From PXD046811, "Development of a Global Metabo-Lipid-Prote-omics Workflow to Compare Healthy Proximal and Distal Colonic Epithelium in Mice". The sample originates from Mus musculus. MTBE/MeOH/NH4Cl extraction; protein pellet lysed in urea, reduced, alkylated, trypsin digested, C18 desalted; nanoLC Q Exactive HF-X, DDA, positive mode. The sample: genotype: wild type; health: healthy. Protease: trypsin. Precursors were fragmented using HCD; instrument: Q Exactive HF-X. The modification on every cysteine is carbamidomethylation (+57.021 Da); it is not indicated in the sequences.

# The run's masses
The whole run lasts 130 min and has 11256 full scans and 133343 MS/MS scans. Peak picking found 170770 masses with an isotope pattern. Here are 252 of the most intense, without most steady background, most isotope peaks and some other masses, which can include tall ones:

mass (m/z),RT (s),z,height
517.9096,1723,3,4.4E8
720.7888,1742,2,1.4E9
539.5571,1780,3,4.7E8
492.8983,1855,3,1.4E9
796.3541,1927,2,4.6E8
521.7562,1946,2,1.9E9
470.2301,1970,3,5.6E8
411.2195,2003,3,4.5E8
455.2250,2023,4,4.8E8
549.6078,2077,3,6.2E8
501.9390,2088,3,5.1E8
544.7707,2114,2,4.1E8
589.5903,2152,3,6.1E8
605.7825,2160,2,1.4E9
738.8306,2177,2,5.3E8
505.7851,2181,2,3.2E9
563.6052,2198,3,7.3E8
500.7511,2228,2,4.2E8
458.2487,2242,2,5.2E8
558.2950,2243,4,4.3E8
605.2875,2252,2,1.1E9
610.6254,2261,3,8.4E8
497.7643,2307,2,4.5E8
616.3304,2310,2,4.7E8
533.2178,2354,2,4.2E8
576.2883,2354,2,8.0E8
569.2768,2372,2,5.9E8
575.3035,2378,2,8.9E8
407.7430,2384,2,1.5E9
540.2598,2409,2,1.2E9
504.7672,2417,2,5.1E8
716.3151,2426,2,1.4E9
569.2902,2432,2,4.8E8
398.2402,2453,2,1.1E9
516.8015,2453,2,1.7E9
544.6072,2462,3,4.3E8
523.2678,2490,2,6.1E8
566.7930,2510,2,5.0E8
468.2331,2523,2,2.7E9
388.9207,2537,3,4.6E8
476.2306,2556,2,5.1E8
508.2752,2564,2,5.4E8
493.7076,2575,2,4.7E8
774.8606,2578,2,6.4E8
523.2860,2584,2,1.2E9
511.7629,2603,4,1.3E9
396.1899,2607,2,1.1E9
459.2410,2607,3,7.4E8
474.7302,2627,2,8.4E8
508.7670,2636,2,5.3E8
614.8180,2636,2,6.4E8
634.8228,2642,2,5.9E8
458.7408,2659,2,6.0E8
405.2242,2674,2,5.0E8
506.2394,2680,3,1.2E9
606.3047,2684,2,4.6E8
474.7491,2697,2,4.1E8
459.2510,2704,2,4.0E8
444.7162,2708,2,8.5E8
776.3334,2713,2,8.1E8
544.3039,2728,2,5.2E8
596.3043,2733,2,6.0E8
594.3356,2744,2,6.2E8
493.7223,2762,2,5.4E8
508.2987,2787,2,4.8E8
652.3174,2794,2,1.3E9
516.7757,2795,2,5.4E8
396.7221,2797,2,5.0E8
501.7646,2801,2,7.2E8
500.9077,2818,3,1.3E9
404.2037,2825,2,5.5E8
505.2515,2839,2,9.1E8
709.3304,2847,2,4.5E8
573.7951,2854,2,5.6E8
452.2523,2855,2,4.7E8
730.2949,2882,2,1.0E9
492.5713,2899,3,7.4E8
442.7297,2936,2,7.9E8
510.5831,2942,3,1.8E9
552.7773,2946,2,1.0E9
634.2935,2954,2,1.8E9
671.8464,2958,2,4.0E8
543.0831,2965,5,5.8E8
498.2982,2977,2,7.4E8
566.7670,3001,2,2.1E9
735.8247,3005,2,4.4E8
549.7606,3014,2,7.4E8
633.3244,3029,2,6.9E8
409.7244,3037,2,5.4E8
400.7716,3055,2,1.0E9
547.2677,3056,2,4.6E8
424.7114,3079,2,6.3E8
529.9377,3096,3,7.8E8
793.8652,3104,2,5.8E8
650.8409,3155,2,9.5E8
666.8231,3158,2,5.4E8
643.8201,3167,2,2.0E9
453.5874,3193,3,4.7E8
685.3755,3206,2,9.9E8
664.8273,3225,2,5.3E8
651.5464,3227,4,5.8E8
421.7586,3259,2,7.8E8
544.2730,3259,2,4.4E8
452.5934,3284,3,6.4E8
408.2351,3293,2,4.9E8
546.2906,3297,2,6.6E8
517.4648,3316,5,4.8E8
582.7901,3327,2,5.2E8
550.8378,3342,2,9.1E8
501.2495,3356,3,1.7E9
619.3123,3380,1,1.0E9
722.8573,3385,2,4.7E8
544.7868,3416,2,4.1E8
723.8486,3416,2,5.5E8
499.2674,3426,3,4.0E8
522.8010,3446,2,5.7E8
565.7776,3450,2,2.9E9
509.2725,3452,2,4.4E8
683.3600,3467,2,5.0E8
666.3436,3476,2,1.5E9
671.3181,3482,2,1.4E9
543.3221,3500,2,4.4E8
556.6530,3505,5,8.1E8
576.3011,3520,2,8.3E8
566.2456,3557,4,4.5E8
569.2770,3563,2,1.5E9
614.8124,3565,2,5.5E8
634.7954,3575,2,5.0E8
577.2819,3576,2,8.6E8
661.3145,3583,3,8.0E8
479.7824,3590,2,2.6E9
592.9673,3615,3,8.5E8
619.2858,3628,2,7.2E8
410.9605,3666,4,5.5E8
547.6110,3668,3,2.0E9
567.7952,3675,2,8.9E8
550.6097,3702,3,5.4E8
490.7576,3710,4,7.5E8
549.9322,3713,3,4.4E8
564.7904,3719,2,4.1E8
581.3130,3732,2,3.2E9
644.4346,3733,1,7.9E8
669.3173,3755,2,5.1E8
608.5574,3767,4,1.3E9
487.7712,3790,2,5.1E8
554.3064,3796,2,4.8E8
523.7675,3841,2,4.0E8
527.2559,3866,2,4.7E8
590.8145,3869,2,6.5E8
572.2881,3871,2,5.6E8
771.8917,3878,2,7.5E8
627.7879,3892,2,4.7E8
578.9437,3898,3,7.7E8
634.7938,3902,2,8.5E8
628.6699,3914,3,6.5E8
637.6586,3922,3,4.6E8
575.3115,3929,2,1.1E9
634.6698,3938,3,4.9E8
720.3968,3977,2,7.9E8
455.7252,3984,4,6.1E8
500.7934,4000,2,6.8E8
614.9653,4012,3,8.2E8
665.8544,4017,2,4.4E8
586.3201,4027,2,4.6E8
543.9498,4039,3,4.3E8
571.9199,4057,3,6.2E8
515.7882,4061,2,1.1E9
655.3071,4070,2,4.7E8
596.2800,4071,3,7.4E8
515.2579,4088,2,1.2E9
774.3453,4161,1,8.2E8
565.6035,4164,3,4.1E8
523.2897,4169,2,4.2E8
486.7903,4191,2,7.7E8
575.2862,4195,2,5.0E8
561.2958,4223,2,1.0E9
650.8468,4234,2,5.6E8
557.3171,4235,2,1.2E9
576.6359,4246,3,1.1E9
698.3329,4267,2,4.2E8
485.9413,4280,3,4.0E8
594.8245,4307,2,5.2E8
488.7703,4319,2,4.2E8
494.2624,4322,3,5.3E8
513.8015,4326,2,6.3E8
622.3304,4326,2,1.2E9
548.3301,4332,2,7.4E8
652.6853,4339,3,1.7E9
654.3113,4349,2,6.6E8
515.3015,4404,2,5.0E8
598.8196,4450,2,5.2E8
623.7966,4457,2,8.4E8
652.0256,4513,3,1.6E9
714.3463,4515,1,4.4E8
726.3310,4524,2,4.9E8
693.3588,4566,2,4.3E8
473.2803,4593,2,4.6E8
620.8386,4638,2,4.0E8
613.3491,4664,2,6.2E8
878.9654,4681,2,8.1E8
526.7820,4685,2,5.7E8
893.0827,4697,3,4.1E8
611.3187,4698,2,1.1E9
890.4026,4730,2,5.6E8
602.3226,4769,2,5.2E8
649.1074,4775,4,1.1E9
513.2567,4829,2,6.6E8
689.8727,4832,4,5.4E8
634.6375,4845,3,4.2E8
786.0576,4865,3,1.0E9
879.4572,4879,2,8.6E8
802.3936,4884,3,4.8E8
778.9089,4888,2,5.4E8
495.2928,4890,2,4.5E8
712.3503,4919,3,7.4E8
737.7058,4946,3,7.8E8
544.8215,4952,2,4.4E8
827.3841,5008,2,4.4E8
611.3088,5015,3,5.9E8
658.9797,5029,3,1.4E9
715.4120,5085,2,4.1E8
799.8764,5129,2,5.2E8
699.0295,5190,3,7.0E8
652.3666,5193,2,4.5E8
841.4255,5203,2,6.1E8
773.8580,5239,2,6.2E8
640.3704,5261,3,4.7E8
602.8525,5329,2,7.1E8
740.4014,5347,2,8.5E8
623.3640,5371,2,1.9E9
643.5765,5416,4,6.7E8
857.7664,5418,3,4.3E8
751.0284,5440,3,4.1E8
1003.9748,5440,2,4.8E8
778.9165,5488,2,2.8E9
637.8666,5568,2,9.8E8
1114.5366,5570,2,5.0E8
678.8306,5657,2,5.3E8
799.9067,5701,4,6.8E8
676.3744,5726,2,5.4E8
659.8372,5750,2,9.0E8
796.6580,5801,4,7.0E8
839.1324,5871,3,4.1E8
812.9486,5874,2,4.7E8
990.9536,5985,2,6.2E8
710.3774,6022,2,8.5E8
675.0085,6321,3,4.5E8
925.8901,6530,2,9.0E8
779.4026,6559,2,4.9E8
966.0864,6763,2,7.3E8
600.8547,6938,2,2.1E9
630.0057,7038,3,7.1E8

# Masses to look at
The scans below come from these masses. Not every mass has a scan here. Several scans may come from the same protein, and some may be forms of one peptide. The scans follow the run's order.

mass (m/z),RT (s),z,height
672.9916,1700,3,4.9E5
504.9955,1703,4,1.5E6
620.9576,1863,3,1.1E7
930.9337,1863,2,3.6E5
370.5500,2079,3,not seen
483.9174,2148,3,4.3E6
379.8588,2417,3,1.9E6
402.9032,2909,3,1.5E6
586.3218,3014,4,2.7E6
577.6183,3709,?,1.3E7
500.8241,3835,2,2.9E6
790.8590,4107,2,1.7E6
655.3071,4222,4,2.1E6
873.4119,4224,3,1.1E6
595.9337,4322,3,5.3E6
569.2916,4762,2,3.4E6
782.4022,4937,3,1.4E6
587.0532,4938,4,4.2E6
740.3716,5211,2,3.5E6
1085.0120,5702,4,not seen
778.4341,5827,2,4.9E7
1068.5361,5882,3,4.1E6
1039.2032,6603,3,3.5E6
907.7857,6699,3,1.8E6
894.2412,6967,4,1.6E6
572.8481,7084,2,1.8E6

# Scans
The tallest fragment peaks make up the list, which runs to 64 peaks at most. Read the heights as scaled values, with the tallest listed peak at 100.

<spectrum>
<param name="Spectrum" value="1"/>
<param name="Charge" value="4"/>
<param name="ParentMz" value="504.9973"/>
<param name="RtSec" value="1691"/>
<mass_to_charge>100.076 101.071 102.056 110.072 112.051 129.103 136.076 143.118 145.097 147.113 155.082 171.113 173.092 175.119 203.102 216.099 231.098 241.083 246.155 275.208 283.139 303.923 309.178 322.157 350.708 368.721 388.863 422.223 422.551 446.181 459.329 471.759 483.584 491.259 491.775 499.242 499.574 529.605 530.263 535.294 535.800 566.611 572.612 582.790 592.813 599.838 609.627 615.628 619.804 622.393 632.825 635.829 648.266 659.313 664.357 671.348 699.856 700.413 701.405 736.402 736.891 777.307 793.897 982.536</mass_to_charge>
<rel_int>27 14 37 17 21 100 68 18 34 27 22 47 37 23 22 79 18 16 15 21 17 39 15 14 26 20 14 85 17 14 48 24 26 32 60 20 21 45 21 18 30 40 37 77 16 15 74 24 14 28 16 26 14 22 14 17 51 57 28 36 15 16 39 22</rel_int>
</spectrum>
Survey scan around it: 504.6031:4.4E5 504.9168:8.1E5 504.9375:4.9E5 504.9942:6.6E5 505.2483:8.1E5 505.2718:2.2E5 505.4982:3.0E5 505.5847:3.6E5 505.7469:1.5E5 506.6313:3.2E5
ID: ATEEDGSEQKVPEATNRR
Probability: 0.99
From: Antithrombin-III (Serpinc1, P32261)
Fragment annotation:
422.223  y7 2+
529.605  y14 3+
793.897  y14 2+
173.092  b2
572.612  y15 3+
102.056  immonium E
145.097  a2
491.259  y13 3+
535.800  y9 2+
471.759  y8 2+
615.628  y16 3+
175.119  y1
155.082  b2-H2O
309.178  y5 2+
599.838  y10 2+
101.071  immonium Q
664.357  y11 2+

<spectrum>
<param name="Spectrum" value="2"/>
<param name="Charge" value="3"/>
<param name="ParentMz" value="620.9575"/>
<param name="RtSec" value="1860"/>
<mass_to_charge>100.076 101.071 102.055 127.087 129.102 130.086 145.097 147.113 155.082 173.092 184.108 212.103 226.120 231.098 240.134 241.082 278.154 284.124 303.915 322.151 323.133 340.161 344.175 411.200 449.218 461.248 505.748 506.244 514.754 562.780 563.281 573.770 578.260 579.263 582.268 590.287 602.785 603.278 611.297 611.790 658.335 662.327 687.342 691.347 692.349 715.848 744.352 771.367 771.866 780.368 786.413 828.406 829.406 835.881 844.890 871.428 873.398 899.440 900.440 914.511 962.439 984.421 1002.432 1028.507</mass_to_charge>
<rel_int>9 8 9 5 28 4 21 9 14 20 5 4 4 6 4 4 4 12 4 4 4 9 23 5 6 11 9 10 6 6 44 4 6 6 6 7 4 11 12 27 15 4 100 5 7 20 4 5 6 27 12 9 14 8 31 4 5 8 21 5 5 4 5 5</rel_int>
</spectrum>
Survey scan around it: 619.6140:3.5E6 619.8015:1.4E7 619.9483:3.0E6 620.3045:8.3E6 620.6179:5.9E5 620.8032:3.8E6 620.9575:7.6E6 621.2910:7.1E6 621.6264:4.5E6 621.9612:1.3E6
Relative to scan 1, this peptide measures about 156.11 Da lighter. Shared peaks include scan 1's b2. Shifted by that mass, divided by the ion's charge: scan 1's y7 2+ to 344.175 (y6 2+ here), y14 2+ to 715.848 (y13 2+ here).
ID: ATEEDGSEQKVPEATNR
Probability: 0.99
From: Antithrombin-III (Serpinc1, P32261)
Fragment annotation:
687.342  y6
844.890  y15 2+
780.368  y14 2+
344.175  y6 2+
145.097  a2
715.848  y13 2+
173.092  b2
658.335  y12 2+
155.082  b2-H2O
786.413  y7
284.124  b3-H2O
461.248  y4
102.055  immonium E
101.071  immonium Q
835.881  y15-H2O 2+
590.287  y5
231.098  internal TE
771.866  y14-H2O 2+ 13C
914.511  y8
771.367  y14-H2O 2+
Apparently also in the isolation window: NPQAHIEGNMK, 2+, precursor 619.80. Ions: y1 147.113, b2 212.103, y2 278.154, b3 340.161, b4 411.200, y4 449.218, y5 578.260, y6 691.347, y7 828.406, y8 899.440

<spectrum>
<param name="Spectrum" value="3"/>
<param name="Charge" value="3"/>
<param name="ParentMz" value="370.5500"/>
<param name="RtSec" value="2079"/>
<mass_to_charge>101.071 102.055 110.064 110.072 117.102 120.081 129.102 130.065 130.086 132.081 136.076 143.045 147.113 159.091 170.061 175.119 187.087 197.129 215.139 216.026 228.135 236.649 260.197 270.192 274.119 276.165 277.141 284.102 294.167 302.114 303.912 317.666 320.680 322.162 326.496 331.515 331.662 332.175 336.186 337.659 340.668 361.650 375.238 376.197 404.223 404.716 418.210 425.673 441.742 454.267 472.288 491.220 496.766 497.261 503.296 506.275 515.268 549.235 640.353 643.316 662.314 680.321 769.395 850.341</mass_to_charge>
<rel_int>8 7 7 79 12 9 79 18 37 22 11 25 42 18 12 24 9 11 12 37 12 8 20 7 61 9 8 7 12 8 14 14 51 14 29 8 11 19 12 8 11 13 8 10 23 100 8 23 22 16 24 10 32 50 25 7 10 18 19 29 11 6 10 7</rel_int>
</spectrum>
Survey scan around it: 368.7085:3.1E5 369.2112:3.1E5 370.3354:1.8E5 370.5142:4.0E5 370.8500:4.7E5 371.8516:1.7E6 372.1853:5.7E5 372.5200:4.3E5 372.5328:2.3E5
ID: KVPEPSPVTR
Probability: 0.90
From: Kinesin-like protein KIF21A (Kif21a, Q9QXL2)
Fragment annotation:
175.119  y1
472.288  y4
441.742  y8 2+
454.267  b4
228.135  y4-NH3 2+
276.165  y2
375.238  y3
236.649  y4 2+
102.055  immonium E

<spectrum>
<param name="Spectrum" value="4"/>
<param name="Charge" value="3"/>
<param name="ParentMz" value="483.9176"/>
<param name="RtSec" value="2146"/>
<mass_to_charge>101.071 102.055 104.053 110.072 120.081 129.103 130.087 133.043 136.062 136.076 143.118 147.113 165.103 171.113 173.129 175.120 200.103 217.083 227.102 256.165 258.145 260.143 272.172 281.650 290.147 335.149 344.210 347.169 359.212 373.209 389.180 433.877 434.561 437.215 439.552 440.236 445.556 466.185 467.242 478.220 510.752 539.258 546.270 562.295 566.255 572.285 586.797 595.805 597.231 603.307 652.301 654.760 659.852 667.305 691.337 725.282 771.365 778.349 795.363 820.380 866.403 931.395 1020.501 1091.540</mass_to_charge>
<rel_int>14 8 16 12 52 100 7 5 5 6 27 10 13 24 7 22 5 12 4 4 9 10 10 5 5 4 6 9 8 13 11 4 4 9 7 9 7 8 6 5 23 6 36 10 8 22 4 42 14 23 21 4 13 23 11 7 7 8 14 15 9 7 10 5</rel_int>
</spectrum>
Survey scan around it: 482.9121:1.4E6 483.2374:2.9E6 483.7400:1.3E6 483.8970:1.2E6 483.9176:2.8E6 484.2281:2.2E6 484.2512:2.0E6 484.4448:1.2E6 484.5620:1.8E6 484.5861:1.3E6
ID: MKVASLEESKGDR
Probability: 0.99
From: Cytoskeleton-associated protein 4 (Ckap4, Q8BMK4)
Fragment annotation:
595.805  y11 2+
546.270  y10 2+
510.752  y9 2+
572.285  b11-NH3 2+
175.120  y1
104.053  immonium M
820.380  y7
659.852  y12 2+
691.337  y6
562.295  y5
260.143  b2
1020.501  y9
440.236  y12 3+
258.145  internal VAS
347.169  y3
102.055  immonium E
359.212  b3
281.650  y5 2+
1091.540  y10
290.147  y2
586.797  y11-H2O 2+
Apparently also in the isolation window: VAQTEFDR, 2+, precursor 483.24. Ions: b2 171.113, y3 437.215, y4 566.255, y5 667.305, y6 795.363, y7 866.403

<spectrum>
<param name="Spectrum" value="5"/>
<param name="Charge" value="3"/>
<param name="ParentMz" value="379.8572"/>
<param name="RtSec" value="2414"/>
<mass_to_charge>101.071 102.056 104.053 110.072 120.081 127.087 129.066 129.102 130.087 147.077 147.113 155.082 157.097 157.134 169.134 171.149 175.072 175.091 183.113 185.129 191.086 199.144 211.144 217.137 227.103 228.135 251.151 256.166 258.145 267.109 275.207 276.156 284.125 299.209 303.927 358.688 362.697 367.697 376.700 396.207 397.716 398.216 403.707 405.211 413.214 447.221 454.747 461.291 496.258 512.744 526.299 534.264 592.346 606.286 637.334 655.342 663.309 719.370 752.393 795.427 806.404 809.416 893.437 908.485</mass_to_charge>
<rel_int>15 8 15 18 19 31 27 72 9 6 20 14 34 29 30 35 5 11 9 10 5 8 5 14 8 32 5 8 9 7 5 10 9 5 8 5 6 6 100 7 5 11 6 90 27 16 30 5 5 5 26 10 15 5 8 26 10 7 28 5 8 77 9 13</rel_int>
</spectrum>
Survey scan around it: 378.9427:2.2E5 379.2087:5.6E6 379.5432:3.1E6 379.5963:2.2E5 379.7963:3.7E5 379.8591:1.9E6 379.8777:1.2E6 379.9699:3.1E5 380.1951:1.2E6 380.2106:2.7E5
ID: LMSSEEWKK
Probability: 0.90
From: Unconventional myosin-VIIb (Myo7b, Q99MZ6)
Fragment annotation:
129.102  y1-H2O
147.113  y1
447.221  y7 2+
104.053  immonium M
217.137  a2
130.087  y1-NH3
893.437  y7
806.404  y6
102.056  immonium E
719.370  y5
403.707  y6 2+
461.291  y3
275.207  y2
512.744  y8 2+
Apparently also in the isolation window: AGVVGPELHEK, 3+, precursor 379.21. Ions: b2 129.066, b3 228.135, y2 276.156, y3 413.214, y4 526.299, y5 655.342, y6 752.393, y7 809.416, y8 908.485

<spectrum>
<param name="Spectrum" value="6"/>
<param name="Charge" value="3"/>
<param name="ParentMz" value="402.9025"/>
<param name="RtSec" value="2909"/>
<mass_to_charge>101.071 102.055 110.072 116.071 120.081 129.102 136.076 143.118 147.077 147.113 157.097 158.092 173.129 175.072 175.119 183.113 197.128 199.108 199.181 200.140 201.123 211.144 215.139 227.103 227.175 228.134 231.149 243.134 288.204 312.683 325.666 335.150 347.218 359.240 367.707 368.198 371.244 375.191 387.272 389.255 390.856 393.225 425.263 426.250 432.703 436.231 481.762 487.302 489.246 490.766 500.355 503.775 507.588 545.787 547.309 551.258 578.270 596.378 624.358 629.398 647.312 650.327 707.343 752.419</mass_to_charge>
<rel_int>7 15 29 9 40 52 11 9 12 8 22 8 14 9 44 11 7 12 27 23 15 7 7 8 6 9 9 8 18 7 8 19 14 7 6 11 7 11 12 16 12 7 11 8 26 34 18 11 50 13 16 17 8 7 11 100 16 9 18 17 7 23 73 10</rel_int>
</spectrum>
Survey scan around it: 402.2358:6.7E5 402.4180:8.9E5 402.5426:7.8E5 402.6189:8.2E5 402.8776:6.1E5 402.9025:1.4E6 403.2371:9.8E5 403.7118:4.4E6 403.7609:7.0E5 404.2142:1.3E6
ID: LLEVQHQALR
Probability: 0.99
From: Unconventional myosin-VIIb (Myo7b, Q99MZ6)
Fragment annotation:
175.119  y1
110.072  immonium H
199.181  a2
624.358  y5
288.204  y2
481.762  y8-H2O 2+
102.055  immonium E
490.766  y8 2+
368.198  y6-NH3 2+
547.309  y9 2+
487.302  y4
752.419  y6
426.250  y7 2+
158.092  y1-NH3
359.240  y3
312.683  y5 2+
101.071  immonium Q
227.175  b2

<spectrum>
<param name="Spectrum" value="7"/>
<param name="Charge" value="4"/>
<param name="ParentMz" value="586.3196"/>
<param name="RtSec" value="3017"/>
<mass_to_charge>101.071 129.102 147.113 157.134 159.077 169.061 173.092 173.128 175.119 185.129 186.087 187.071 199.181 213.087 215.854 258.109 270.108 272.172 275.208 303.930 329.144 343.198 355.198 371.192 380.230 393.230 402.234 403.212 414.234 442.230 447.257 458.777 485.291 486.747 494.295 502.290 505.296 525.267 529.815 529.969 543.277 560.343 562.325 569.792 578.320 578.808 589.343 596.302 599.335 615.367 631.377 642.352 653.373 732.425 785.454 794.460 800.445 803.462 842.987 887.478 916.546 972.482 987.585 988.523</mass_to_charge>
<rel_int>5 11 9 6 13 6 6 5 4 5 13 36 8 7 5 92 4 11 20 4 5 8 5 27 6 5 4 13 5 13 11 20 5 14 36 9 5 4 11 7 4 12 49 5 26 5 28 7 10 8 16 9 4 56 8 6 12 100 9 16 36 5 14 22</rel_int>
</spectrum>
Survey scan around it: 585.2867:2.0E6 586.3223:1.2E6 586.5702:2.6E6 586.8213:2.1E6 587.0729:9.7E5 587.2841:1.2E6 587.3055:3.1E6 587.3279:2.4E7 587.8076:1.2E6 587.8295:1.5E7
ID: EASLQEPPGKQPAAGLPGRPVSR
Probability: 0.90
From: Microtubule-associated protein tau (Mapt, P10637)
Fragment annotation:
562.325  y17 3+
589.343  y12 2+
842.987  y17 2+
785.454  y16-H2O 2+
529.969  y16 3+
173.092  a2
794.460  y16 2+
101.071  immonium Q
505.296  y10 2+
393.230  y12 3+
653.373  y13 2+
175.119  y1
270.108  b3-H2O
Apparently also in the isolation window: GQTSGQIVMPR, 2+, precursor 587.31. Ions: b2 186.087, y2 272.172, y3 403.212, y5 615.367, y7 800.445, y8 887.478, y9 988.523

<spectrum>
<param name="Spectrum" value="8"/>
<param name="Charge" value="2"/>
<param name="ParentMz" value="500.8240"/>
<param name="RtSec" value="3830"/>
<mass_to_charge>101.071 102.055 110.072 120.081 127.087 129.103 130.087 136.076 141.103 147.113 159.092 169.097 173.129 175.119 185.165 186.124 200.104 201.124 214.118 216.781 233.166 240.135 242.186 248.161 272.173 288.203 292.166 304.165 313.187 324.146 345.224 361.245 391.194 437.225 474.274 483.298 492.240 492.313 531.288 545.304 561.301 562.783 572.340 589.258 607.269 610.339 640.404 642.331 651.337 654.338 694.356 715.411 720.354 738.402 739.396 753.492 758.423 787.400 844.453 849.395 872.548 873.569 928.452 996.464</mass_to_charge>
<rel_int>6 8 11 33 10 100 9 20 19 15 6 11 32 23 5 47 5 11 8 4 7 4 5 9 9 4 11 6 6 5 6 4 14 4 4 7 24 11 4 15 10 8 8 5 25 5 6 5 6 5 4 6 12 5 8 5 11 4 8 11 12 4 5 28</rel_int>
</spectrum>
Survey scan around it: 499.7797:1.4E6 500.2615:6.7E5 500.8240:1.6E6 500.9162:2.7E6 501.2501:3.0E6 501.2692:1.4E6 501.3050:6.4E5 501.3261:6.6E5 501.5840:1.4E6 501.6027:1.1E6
ID: KGDLLILTK
Probability: 0.98
From: Unconventional myosin-VIIb (Myo7b, Q99MZ6)
Fragment annotation:
129.103  y1-H2O
186.124  b2
147.113  y1
872.548  y8
492.313  p-NH3 2+
169.097  b2-NH3
248.161  y2
130.087  y1-NH3
640.404  b6
753.492  b7
361.245  y3
Apparently also in the isolation window: NVYKFELDTSER, 3+, precursor 500.92. Ions: y1 175.119, b2 214.118, y2 304.165, y3 391.194, y4 492.240, y5 607.269, y6 720.354, y7 849.395, y8 996.464

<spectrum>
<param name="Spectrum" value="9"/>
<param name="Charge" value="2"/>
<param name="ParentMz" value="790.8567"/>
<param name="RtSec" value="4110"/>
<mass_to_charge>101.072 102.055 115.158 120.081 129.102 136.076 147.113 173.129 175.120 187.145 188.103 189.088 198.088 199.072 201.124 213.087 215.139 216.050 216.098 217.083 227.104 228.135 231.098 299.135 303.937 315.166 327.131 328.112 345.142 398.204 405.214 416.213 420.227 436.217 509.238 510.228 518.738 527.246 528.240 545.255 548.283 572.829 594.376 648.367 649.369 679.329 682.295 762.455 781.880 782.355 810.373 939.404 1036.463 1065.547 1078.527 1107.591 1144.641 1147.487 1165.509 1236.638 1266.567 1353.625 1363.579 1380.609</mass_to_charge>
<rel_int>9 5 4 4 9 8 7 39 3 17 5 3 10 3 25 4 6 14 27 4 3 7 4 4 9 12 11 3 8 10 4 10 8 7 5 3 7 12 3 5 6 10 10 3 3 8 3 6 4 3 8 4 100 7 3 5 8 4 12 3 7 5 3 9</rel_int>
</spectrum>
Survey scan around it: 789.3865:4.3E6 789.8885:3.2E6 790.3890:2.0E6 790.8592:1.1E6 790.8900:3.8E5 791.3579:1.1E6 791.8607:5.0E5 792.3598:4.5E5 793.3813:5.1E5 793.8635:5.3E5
ID: TVNTEPEMMQCLK
Probability: 0.99
From: Kinesin-like protein KIF21A (Kif21a, Q9QXL2)
Fragment annotation:
1036.463  y8
173.129  a2
216.098  internal NT
201.124  b2
527.246  b5-H2O
315.166  b3
1165.509  y9
327.131  internal NTE-H2O
198.088  internal NT-H2O
398.204  b4-H2O
416.213  b4
129.102  y1-H2O
1380.609  y11
101.072  immonium Q
420.227  y3
679.329  y5
810.373  y6
345.142  internal NTE
518.738  y8 2+
1266.567  y10
147.113  y1
548.283  y4
545.255  b5
102.055  immonium E
188.103  internal NT-CO
231.098  internal TE
939.404  y7
213.087  internal TE-H2O
1147.487  y9-H2O
528.240  b5-NH3
682.295  y11-NH3 2+
227.104  internal EP
782.355  p-NH3 2+
1363.579  y11-NH3
510.228  y8-NH3 2+

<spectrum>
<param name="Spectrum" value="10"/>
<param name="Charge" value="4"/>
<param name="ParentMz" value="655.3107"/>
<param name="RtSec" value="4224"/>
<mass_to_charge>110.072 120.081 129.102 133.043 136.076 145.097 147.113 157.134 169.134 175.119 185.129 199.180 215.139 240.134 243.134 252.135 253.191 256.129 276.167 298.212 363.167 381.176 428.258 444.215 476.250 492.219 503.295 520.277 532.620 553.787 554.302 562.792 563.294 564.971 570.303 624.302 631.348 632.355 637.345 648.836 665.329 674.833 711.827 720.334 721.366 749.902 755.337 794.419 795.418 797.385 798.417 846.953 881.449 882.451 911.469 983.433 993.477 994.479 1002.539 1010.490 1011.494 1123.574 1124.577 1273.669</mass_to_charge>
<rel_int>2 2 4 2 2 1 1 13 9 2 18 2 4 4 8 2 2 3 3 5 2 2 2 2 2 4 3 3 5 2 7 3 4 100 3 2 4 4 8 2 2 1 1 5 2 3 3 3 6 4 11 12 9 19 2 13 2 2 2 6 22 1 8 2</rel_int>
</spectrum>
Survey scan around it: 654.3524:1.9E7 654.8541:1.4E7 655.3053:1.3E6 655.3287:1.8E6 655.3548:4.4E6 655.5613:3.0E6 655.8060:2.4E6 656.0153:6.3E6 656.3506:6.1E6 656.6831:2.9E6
ID: KEPFYKVDGQSCPVPMMYQEGK
Probability: 0.90
From: Antithrombin-III (Serpinc1, P32261)
Fragment annotation:
983.433  y8
720.334  b12 2+
129.102  y1-H2O
492.219  y8 2+
240.134  b2-H2O
755.337  y6
120.081  immonium F
133.043  immonium C(cam)
136.076  immonium Y
624.302  y5
665.329  b5
711.827  b12-NH3 2+
147.113  y1
Apparently also in the isolation window: ALIESYQNLTR, 2+, precursor 654.35. Ions: y1 175.119, b2 185.129, y2 276.167, b3 298.212, y4 503.295, y5 631.348, y6 794.419, y7 881.449, y8 1010.490, y9 1123.574

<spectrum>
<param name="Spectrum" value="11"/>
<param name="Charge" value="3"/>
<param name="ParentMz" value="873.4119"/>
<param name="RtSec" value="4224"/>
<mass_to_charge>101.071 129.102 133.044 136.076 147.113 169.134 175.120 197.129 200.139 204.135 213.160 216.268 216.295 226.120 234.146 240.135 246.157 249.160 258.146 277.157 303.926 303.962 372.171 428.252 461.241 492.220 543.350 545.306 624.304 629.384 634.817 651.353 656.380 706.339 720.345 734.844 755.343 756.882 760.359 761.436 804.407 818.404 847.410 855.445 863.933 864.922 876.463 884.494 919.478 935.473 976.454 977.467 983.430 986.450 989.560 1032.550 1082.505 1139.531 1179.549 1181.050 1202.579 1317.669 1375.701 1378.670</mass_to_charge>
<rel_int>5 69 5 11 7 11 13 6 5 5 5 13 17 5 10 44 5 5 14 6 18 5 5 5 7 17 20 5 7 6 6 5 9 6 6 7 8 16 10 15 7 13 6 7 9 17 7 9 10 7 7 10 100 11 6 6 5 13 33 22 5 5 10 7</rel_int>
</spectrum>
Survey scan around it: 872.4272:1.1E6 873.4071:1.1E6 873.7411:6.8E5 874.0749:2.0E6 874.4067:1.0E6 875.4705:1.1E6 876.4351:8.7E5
The same neutral mass as scan 10, at another charge and at about the same time. Shared peaks include that scan's b12 2+, y1, y5, y6, y8 and y8 2+.
ID: KEPFYKVDGQSCPVPMMYQEGK
Probability: 0.90
From: Antithrombin-III (Serpinc1, P32261)
Fragment annotation:
983.430  y8
129.102  y1-H2O
240.135  b2-H2O
1179.549  y10
1181.050  y20 2+
492.220  y8 2+
258.146  b2
818.404  b14 2+
136.076  immonium Y
977.467  y17 2+
760.359  b13-NH3 2+
755.343  y6
461.241  y4
624.304  y5
147.113  y1
720.345  b12 2+
204.135  y2
1082.505  y9
101.071  immonium Q
133.044  immonium C(cam)

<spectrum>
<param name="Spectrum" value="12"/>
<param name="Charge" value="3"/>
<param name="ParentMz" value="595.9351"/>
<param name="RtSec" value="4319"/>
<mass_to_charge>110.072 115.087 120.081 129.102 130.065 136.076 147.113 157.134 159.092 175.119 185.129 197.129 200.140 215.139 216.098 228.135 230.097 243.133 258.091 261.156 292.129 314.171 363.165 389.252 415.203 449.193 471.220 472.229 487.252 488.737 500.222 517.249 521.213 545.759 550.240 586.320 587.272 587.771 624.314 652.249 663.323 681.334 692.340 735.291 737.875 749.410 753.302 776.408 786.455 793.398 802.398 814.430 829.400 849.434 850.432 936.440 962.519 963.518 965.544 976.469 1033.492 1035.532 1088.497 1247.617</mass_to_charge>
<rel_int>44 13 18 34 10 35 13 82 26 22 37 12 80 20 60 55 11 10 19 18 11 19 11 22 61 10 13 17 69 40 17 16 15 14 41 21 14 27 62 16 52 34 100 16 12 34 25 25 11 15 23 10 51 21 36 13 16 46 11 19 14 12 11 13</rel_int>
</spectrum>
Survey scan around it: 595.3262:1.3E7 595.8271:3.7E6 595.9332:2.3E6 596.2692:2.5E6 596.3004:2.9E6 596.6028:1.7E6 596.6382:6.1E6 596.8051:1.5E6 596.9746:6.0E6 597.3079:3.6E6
ID: HGYYMTPCILTNCR
Probability: 0.99
From: 4-trimethylaminobutyraldehyde dehydrogenase (Aldh9a1, Q9JLJ2)
Fragment annotation:
663.323  y5
110.072  immonium H
550.240  y4
136.076  immonium Y
753.302  b6
776.408  y6
175.119  y1
517.249  y8 2+
735.291  b6-H2O
652.249  b5
521.213  b4
1033.492  y8
936.440  y7
449.193  y3
Apparently also in the isolation window: AIEINPDSAQPYKWR, 3+, precursor 596.64. Ions: b2 185.129, b3 314.171, y5 749.410, y8 1035.532, y10 1247.617

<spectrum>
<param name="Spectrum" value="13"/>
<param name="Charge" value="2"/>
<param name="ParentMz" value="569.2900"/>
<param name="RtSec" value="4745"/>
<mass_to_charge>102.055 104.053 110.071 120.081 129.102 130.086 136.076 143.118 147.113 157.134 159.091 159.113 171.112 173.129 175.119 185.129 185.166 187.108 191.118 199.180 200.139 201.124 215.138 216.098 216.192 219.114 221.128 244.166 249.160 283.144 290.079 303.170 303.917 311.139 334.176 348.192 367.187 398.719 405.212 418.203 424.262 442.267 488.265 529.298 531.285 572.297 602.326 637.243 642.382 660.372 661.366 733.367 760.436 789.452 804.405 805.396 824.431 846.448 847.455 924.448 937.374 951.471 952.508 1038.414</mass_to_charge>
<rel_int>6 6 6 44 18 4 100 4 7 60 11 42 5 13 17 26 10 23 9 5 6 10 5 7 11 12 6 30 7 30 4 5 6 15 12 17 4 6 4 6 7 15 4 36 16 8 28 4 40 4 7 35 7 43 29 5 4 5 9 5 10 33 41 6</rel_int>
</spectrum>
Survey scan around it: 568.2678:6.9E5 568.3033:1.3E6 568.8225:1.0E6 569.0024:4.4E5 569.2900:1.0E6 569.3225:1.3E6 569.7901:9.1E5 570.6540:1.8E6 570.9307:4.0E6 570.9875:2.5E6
ID: SVFAMALQDR
Probability: 0.99
From: Unconventional myosin-VIIb (Myo7b, Q99MZ6)
Fragment annotation:
120.081  immonium F
159.113  a2
733.367  y6
951.471  y8
804.405  y7
602.326  y5
187.108  b2
175.119  y1
531.285  y4
334.176  b3
104.053  immonium M
418.203  y3
405.212  b4
367.187  y6 2+
Apparently also in the isolation window: ALYFISPTPK, 2+, precursor 568.82. Ions: y1 147.113, b2 185.129, y2 244.166, b3 348.192, y4 442.267, y5 529.298, y6 642.382, y7 789.452, y8 952.508

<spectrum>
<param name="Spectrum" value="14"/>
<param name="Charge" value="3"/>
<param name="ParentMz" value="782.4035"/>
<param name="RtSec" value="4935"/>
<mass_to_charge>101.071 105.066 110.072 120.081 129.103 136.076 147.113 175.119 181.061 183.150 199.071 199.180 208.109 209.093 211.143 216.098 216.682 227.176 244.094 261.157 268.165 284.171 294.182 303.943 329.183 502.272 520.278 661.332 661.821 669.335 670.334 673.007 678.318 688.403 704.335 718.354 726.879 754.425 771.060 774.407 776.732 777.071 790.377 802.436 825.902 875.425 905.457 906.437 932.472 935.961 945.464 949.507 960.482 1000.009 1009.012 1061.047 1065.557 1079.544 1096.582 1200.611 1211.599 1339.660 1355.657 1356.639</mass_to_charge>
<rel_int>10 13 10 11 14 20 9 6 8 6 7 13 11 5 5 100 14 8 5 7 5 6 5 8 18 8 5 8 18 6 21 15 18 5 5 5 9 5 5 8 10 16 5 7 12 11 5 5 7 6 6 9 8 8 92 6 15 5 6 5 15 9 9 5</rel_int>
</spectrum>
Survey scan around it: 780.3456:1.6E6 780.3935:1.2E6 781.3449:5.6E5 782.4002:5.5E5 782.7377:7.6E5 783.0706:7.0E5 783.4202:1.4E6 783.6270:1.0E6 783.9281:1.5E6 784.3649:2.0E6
ID: SQLPGIVAGGRDDLYVSDAFHK
Probability: 0.99
From: Antithrombin-III (Serpinc1, P32261)
Fragment annotation:
216.098  b2
1009.012  y19 2+
136.076  immonium Y
329.183  b3
777.071  p-NH3 3+ 13C
1065.557  y20 2+
673.007  y19 3+
129.103  y1-H2O
825.902  y15 2+
875.425  y16 2+
120.081  immonium F
101.071  immonium Q
776.732  p-NH3 3+
110.072  immonium H
147.113  y1
1000.009  y19-H2O 2+
960.482  y18 2+
502.272  y4
199.071  b2-NH3
284.171  y2
183.150  internal LP-CO
790.377  y14 2+
268.165  internal LPG
704.335  y6
1079.544  y9
211.143  internal LP

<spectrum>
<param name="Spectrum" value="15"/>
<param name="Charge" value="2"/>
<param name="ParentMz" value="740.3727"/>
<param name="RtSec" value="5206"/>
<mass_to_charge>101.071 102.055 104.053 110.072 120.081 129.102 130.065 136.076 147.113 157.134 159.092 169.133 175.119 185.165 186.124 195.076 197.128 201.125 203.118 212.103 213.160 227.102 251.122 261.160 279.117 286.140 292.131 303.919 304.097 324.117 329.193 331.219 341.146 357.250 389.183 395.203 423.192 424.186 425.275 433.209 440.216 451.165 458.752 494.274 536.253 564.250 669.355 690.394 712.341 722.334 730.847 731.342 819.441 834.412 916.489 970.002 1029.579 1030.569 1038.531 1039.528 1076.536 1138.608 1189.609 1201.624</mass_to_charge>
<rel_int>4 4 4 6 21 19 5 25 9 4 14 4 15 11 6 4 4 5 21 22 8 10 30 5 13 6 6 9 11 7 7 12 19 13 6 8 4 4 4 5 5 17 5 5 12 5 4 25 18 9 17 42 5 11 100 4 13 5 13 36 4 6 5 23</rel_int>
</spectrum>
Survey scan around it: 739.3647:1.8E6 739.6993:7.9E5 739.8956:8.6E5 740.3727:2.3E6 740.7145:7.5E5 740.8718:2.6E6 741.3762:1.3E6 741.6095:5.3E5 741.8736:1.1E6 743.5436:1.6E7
ID: FMGDLPEPVVYGR
Probability: 0.99
From: Unconventional myosin-VIIb (Myo7b, Q99MZ6)
Fragment annotation:
916.489  y8
251.122  a2
690.394  y6
136.076  immonium Y
1201.624  y11
120.081  immonium F
451.165  b4
175.119  y1
1029.579  y9
279.117  b2
536.253  a5
304.097  internal MGD
395.203  y3
286.140  internal GDL
458.752  y8 2+
494.274  y4
819.441  y7
564.250  b5
104.053  immonium M
102.055  immonium E

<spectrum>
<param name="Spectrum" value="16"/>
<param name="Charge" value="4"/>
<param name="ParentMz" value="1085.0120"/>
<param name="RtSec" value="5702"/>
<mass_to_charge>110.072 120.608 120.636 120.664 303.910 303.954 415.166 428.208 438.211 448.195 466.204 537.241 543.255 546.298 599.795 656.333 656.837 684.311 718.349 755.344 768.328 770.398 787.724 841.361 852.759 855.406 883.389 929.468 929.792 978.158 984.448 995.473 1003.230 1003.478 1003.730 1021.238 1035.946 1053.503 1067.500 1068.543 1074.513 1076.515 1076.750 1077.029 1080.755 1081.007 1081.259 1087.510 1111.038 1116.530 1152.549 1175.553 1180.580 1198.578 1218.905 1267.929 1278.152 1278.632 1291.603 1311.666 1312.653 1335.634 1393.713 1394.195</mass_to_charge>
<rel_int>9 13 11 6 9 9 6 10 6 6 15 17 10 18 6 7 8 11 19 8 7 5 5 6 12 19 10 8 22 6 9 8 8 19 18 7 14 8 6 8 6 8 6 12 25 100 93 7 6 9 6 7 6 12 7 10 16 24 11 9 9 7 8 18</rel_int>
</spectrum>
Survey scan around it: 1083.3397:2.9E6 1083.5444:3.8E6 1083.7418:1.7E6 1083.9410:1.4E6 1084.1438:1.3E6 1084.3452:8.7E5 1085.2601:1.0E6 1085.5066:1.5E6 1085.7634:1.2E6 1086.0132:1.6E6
ID: EGAAHAFAQYNMDQFTPVKIEGYDDQVLITEHGDLGNSR
Probability: 0.90
From: F-actin-capping protein subunit alpha-1 (Capza1, P47753)
Fragment annotation:
1081.007  p-NH3 4+ 13C
1081.259  p-NH3 4+ 13C2
1080.755  p-NH3 4+
855.406  y8
718.349  y7
546.298  y5
537.241  b6
1278.152  y23 2+
466.204  b5
1198.578  y11
684.311  b7
543.255  y10 2+
428.208  y8 2+
110.072  immonium H
1311.666  y12
984.448  y9
1393.713  y13-NH3
755.344  b8
656.837  y12 2+ 13C
656.333  y12 2+
438.211  a5
1180.580  y11-H2O
448.195  b5-H2O
841.361  b15 2+
1067.500  y10-H2O
599.795  y11 2+

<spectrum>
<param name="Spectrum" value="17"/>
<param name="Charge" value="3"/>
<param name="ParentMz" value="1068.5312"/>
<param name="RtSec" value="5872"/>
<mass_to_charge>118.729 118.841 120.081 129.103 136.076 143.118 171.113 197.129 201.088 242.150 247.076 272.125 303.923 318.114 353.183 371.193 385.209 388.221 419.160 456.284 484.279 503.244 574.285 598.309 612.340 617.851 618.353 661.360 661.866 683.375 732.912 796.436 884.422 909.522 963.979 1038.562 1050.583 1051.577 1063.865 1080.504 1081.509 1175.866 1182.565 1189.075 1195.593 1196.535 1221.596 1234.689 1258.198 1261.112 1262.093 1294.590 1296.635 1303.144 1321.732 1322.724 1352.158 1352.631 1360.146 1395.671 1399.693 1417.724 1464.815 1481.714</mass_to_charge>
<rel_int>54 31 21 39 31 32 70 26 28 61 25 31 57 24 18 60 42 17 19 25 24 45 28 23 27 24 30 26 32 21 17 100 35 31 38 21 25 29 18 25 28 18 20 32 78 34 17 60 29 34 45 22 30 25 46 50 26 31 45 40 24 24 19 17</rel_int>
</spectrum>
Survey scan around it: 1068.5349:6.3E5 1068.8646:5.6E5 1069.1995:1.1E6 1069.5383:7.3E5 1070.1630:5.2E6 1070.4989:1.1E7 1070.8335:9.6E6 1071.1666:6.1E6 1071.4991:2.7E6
ID: VAAELQAGTCYINN[Deamidated]YNVSPVELPFGGYKK
Probability: 0.30
Other candidates: VAAELQAGTCYIN[Deamidated]NYNVSPVELPFGGYKK (0.30); VAAELQAGTCYINNYN[Deamidated]VSPVELPFGGYKK (0.25)
Localization is not certain.
From: 4-trimethylaminobutyraldehyde dehydrogenase (Aldh9a1, Q9JLJ2)
Fragment annotation for the leading candidate:
796.436  y7
171.113  b2
242.150  b3
371.193  b4
1234.689  y11
1322.724  y12 13C
1321.732  y12
385.209  internal AAEL
129.103  y1-H2O
963.979  y17 2+
1261.112  y22 2+
143.118  a2
661.866  y12 2+ 13C
909.522  y8
272.125  internal AAE
136.076  immonium Y
618.353  y11 2+ 13C
1296.635  y23 2+
612.340  b6
661.360  y12 2+
1352.158  y24-NH3 2+
456.284  a5
484.279  b5
617.851  y11 2+
1038.562  y9
120.081  immonium F
683.375  b7
353.183  b4-H2O
1481.714  y26 2+

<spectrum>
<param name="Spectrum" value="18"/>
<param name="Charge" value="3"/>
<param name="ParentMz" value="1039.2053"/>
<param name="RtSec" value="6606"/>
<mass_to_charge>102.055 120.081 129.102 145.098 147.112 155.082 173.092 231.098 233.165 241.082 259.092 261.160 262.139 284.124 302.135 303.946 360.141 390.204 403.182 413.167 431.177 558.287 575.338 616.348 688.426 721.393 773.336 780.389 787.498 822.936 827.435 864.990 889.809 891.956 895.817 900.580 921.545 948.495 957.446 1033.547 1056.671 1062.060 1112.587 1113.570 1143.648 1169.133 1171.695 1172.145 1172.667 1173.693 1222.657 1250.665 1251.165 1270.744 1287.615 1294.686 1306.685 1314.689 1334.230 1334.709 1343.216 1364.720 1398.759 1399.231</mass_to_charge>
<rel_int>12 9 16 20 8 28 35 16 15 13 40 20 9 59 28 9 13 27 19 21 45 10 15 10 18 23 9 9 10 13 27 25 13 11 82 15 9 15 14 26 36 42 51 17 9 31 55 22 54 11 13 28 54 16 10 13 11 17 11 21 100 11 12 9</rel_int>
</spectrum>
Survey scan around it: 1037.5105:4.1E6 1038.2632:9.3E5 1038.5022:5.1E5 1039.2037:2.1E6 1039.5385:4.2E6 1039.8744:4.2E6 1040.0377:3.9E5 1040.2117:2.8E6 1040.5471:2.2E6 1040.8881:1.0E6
ID: ATEEPSGTGSDELIKSDQVN[Deamidated]GVLVLSLLDK
Probability: 0.99
From: Caveolae-associated protein 1 (Cavin1, O54724)
Fragment annotation:
1343.216  y26 2+
284.124  b3-H2O
1171.695  y11
1251.165  y24 2+
431.177  b4
259.092  internal EE
1056.671  y10
173.092  b2
302.135  b3
155.082  b2-H2O
864.990  y16 2+
1172.145  y22 2+
1334.709  y26-NH3 2+
413.167  b4-H2O
145.098  a2
403.182  a4
688.426  y6
129.102  y1-H2O
1270.744  y12
231.098  internal TE
575.338  y5
900.580  y8
1294.686  y25 2+
1222.657  y23 2+
360.141  internal TEE
241.082  internal EE-H2O
102.055  immonium E
1334.230  y26-H2O 2+
787.498  y7
773.336  b8
1143.648  y21 2+
921.545  y17 2+
262.139  y2
1399.231  y27-NH3 2+
147.112  y1

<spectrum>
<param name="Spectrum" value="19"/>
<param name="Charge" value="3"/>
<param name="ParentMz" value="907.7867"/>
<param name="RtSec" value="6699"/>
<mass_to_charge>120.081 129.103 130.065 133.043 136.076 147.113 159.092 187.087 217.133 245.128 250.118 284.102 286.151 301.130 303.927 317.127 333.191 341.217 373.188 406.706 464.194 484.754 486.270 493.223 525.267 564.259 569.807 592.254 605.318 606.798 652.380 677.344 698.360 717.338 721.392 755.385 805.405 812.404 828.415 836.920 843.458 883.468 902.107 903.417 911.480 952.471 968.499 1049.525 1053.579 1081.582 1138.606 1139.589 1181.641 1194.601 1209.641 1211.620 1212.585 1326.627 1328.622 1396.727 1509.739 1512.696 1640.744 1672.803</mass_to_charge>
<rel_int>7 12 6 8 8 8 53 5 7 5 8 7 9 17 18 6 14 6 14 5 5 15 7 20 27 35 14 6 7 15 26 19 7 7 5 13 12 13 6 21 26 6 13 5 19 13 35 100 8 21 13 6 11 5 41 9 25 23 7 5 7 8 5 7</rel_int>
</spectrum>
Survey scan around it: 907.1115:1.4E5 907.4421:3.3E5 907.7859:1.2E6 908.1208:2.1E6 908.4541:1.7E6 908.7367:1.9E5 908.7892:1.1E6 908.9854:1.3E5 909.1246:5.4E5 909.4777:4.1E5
ID: REPLGVCVGIGAWNYPFQIACWK
Probability: 0.99
From: 4-trimethylaminobutyraldehyde dehydrogenase (Aldh9a1, Q9JLJ2)
Fragment annotation:
1049.525  y8
159.092  immonium W
1209.641  b12
564.259  y4
968.499  b9
525.267  y8 2+
652.380  b6
1212.585  y9
1326.627  y10
1081.582  b10
836.920  b15 2+
493.223  y3
911.480  b8
677.344  y5
301.130  internal WN
606.798  y9 2+
484.754  b9 2+
333.191  y2
373.188  internal PFQ
569.807  b11 2+
812.404  b7
952.471  y7
755.385  b14 2+
902.107  p-NH3 3+
1138.606  b11
129.103  y1-H2O
805.405  y6
1181.641  a12
286.151  b2
136.076  immonium Y
133.043  immonium C(cam)
1512.696  y11
147.113  y1
217.133  internal PF-CO
605.318  b12 2+
717.338  internal PFQIAC
120.081  immonium F
698.360  b13 2+
486.270  internal PFQI
1672.803  b15
317.127  internal GVC
828.415  b15-NH3 2+
406.706  b7 2+
464.194  internal WNY
1640.744  y13
245.128  internal PF

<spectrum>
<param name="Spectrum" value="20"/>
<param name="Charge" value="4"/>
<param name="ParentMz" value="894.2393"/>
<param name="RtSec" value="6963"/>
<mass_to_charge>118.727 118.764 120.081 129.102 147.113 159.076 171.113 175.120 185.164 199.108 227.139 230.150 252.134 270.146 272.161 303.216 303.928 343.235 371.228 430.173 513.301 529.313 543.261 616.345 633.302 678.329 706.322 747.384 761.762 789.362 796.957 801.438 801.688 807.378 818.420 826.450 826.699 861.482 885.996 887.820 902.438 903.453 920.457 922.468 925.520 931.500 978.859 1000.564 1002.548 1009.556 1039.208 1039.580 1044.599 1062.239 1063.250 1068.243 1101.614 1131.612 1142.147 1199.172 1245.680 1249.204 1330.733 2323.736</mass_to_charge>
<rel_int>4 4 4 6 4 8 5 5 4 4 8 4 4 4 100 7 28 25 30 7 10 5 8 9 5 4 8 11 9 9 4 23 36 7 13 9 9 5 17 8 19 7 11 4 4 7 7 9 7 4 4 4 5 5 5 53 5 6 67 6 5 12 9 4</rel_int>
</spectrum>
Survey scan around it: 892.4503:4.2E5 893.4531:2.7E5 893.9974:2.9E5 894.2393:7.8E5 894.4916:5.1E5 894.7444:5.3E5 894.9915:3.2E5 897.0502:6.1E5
ID: TGLVPTACLYTIPSVTKPSTQLLSLLAMSPEKR via the M+1 peak
Probability: 0.99
From: Unconventional myosin-VIIb (Myo7b, Q99MZ6)
Fragment annotation:
272.161  b3
1142.147  y21 2+
1068.243  y29 3+
371.228  b4
343.235  a4
885.996  y16 2+
818.420  y7
1249.204  y23 2+
747.384  y6
513.301  internal PSVTK
1330.733  y24 2+
1000.564  y18 2+
761.762  y21 3+
616.345  y5
543.261  internal PTACL
706.322  internal PTACLY
159.076  b2
931.500  y8
430.173  internal PTAC
303.216  y2
1131.612  y10
175.120  y1
529.313  y4
1044.599  y9
171.113  internal GL
270.146  internal PTA
199.108  internal PT
252.134  internal PTA-H2O
230.150  internal TK

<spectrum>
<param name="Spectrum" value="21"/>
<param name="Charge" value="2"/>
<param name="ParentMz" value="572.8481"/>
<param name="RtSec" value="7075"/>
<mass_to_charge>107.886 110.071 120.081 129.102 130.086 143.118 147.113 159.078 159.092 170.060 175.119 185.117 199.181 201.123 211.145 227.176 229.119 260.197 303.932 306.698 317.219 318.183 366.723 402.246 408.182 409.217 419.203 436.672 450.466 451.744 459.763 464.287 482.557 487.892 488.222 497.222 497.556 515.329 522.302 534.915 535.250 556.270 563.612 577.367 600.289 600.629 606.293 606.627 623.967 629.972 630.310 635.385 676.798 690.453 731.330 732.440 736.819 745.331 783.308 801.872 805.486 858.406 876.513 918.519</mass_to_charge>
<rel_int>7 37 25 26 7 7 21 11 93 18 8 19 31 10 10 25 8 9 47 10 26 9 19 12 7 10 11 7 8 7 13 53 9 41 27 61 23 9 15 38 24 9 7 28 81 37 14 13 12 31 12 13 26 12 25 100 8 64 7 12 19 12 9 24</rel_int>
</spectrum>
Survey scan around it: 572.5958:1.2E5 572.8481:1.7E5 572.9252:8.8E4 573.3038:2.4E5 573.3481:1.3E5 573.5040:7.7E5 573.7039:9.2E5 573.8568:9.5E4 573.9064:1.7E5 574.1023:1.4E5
ID: LLWPLLFSR
Probability: 0.99
From: Unconventional myosin-VIIb (Myo7b, Q99MZ6)
Fragment annotation:
732.440  y6
159.092  immonium W
199.181  a2
227.176  b2
120.081  immonium F
918.519  y7
366.723  y6 2+
522.302  y4
459.763  y7 2+
635.385  y5
409.217  y3
175.119  y1
Apparently also in the isolation window: RFDHMQQHSGQHLITAVADLLFGLK, 5+, precursor 573.30. Ions: y1 147.113, y2 260.197, y3 317.219, b3 419.203, y4 464.287, y5 577.367, y6 690.453, y7 805.486, y8 876.513

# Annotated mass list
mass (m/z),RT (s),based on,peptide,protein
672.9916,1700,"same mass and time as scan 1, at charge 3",ATEEDGSEQKVPEATNRR,Serpinc1
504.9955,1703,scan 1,ATEEDGSEQKVPEATNRR,Serpinc1
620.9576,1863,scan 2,ATEEDGSEQKVPEATNR,Serpinc1
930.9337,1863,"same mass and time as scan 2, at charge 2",ATEEDGSEQKVPEATNR,Serpinc1
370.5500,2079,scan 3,KVPEPSPVTR,Kif21a
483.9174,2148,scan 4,MKVASLEESKGDR,Ckap4
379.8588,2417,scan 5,LMSSEEWKK,Myo7b
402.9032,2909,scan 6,LLEVQHQALR,Myo7b
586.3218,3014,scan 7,EASLQEPPGKQPAAGLPGRPVSR,Mapt
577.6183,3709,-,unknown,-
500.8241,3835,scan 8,KGDLLILTK,Myo7b
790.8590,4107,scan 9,TVNTEPEMMQCLK,Kif21a
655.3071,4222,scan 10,KEPFYKVDGQSCPVPMMYQEGK,Serpinc1
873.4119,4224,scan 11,KEPFYKVDGQSCPVPMMYQEGK,Serpinc1
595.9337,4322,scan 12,HGYYMTPCILTNCR,Aldh9a1
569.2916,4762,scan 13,SVFAMALQDR,Myo7b
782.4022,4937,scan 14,SQLPGIVAGGRDDLYVSDAFHK,Serpinc1
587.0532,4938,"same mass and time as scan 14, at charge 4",SQLPGIVAGGRDDLYVSDAFHK,Serpinc1
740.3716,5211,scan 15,FMGDLPEPVVYGR,Myo7b
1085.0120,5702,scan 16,EGAAHAFAQYNMDQFTPVKIEGYDDQVLITEHGDLGNSR,Capza1
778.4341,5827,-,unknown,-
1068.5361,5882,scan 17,VAAELQAGTCYINN[Deamidated]YNVSPVELPFGGYKK (site uncertain),Aldh9a1
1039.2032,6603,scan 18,ATEEPSGTGSDELIKSDQVN[Deamidated]GVLVLSLLDK,Cavin1
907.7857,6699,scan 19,REPLGVCVGIGAWNYPFQIACWK,Aldh9a1
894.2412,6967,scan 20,TGLVPTACLYTIPSVTKPSTQLLSLLAMSPEKR via the M+1 peak,Myo7b
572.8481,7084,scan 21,LLWPLLFSR,Myo7b

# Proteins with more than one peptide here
- Scans 1, 2, 10, 11 and 14: 4 peptides of Antithrombin-III (Serpinc1, P32261). These scans cover residues 63-80, 269-290 and 382-403 of its 465 residues.
- Scans 3 and 9: 2 peptides of Kinesin-like protein KIF21A (Kif21a, Q9QXL2). These scans cover residues 194-206 and 1236-1245 of its 1672 residues.
- Scans 5, 6, 8, 13, 15, 20 and 21: 7 peptides of Unconventional myosin-VIIb (Myo7b, Q99MZ6). These scans cover residues 358-367, 1020-1032, 1399-1407, 1500-1509, 1522-1530, 1551-1583 and 1965-1973 of its 2113 residues.
- Scans 12, 17 and 19: 3 peptides of 4-trimethylaminobutyraldehyde dehydrogenase (Aldh9a1, Q9JLJ2). These scans cover residues 144-166, 369-382 and 434-462 of its 494 residues.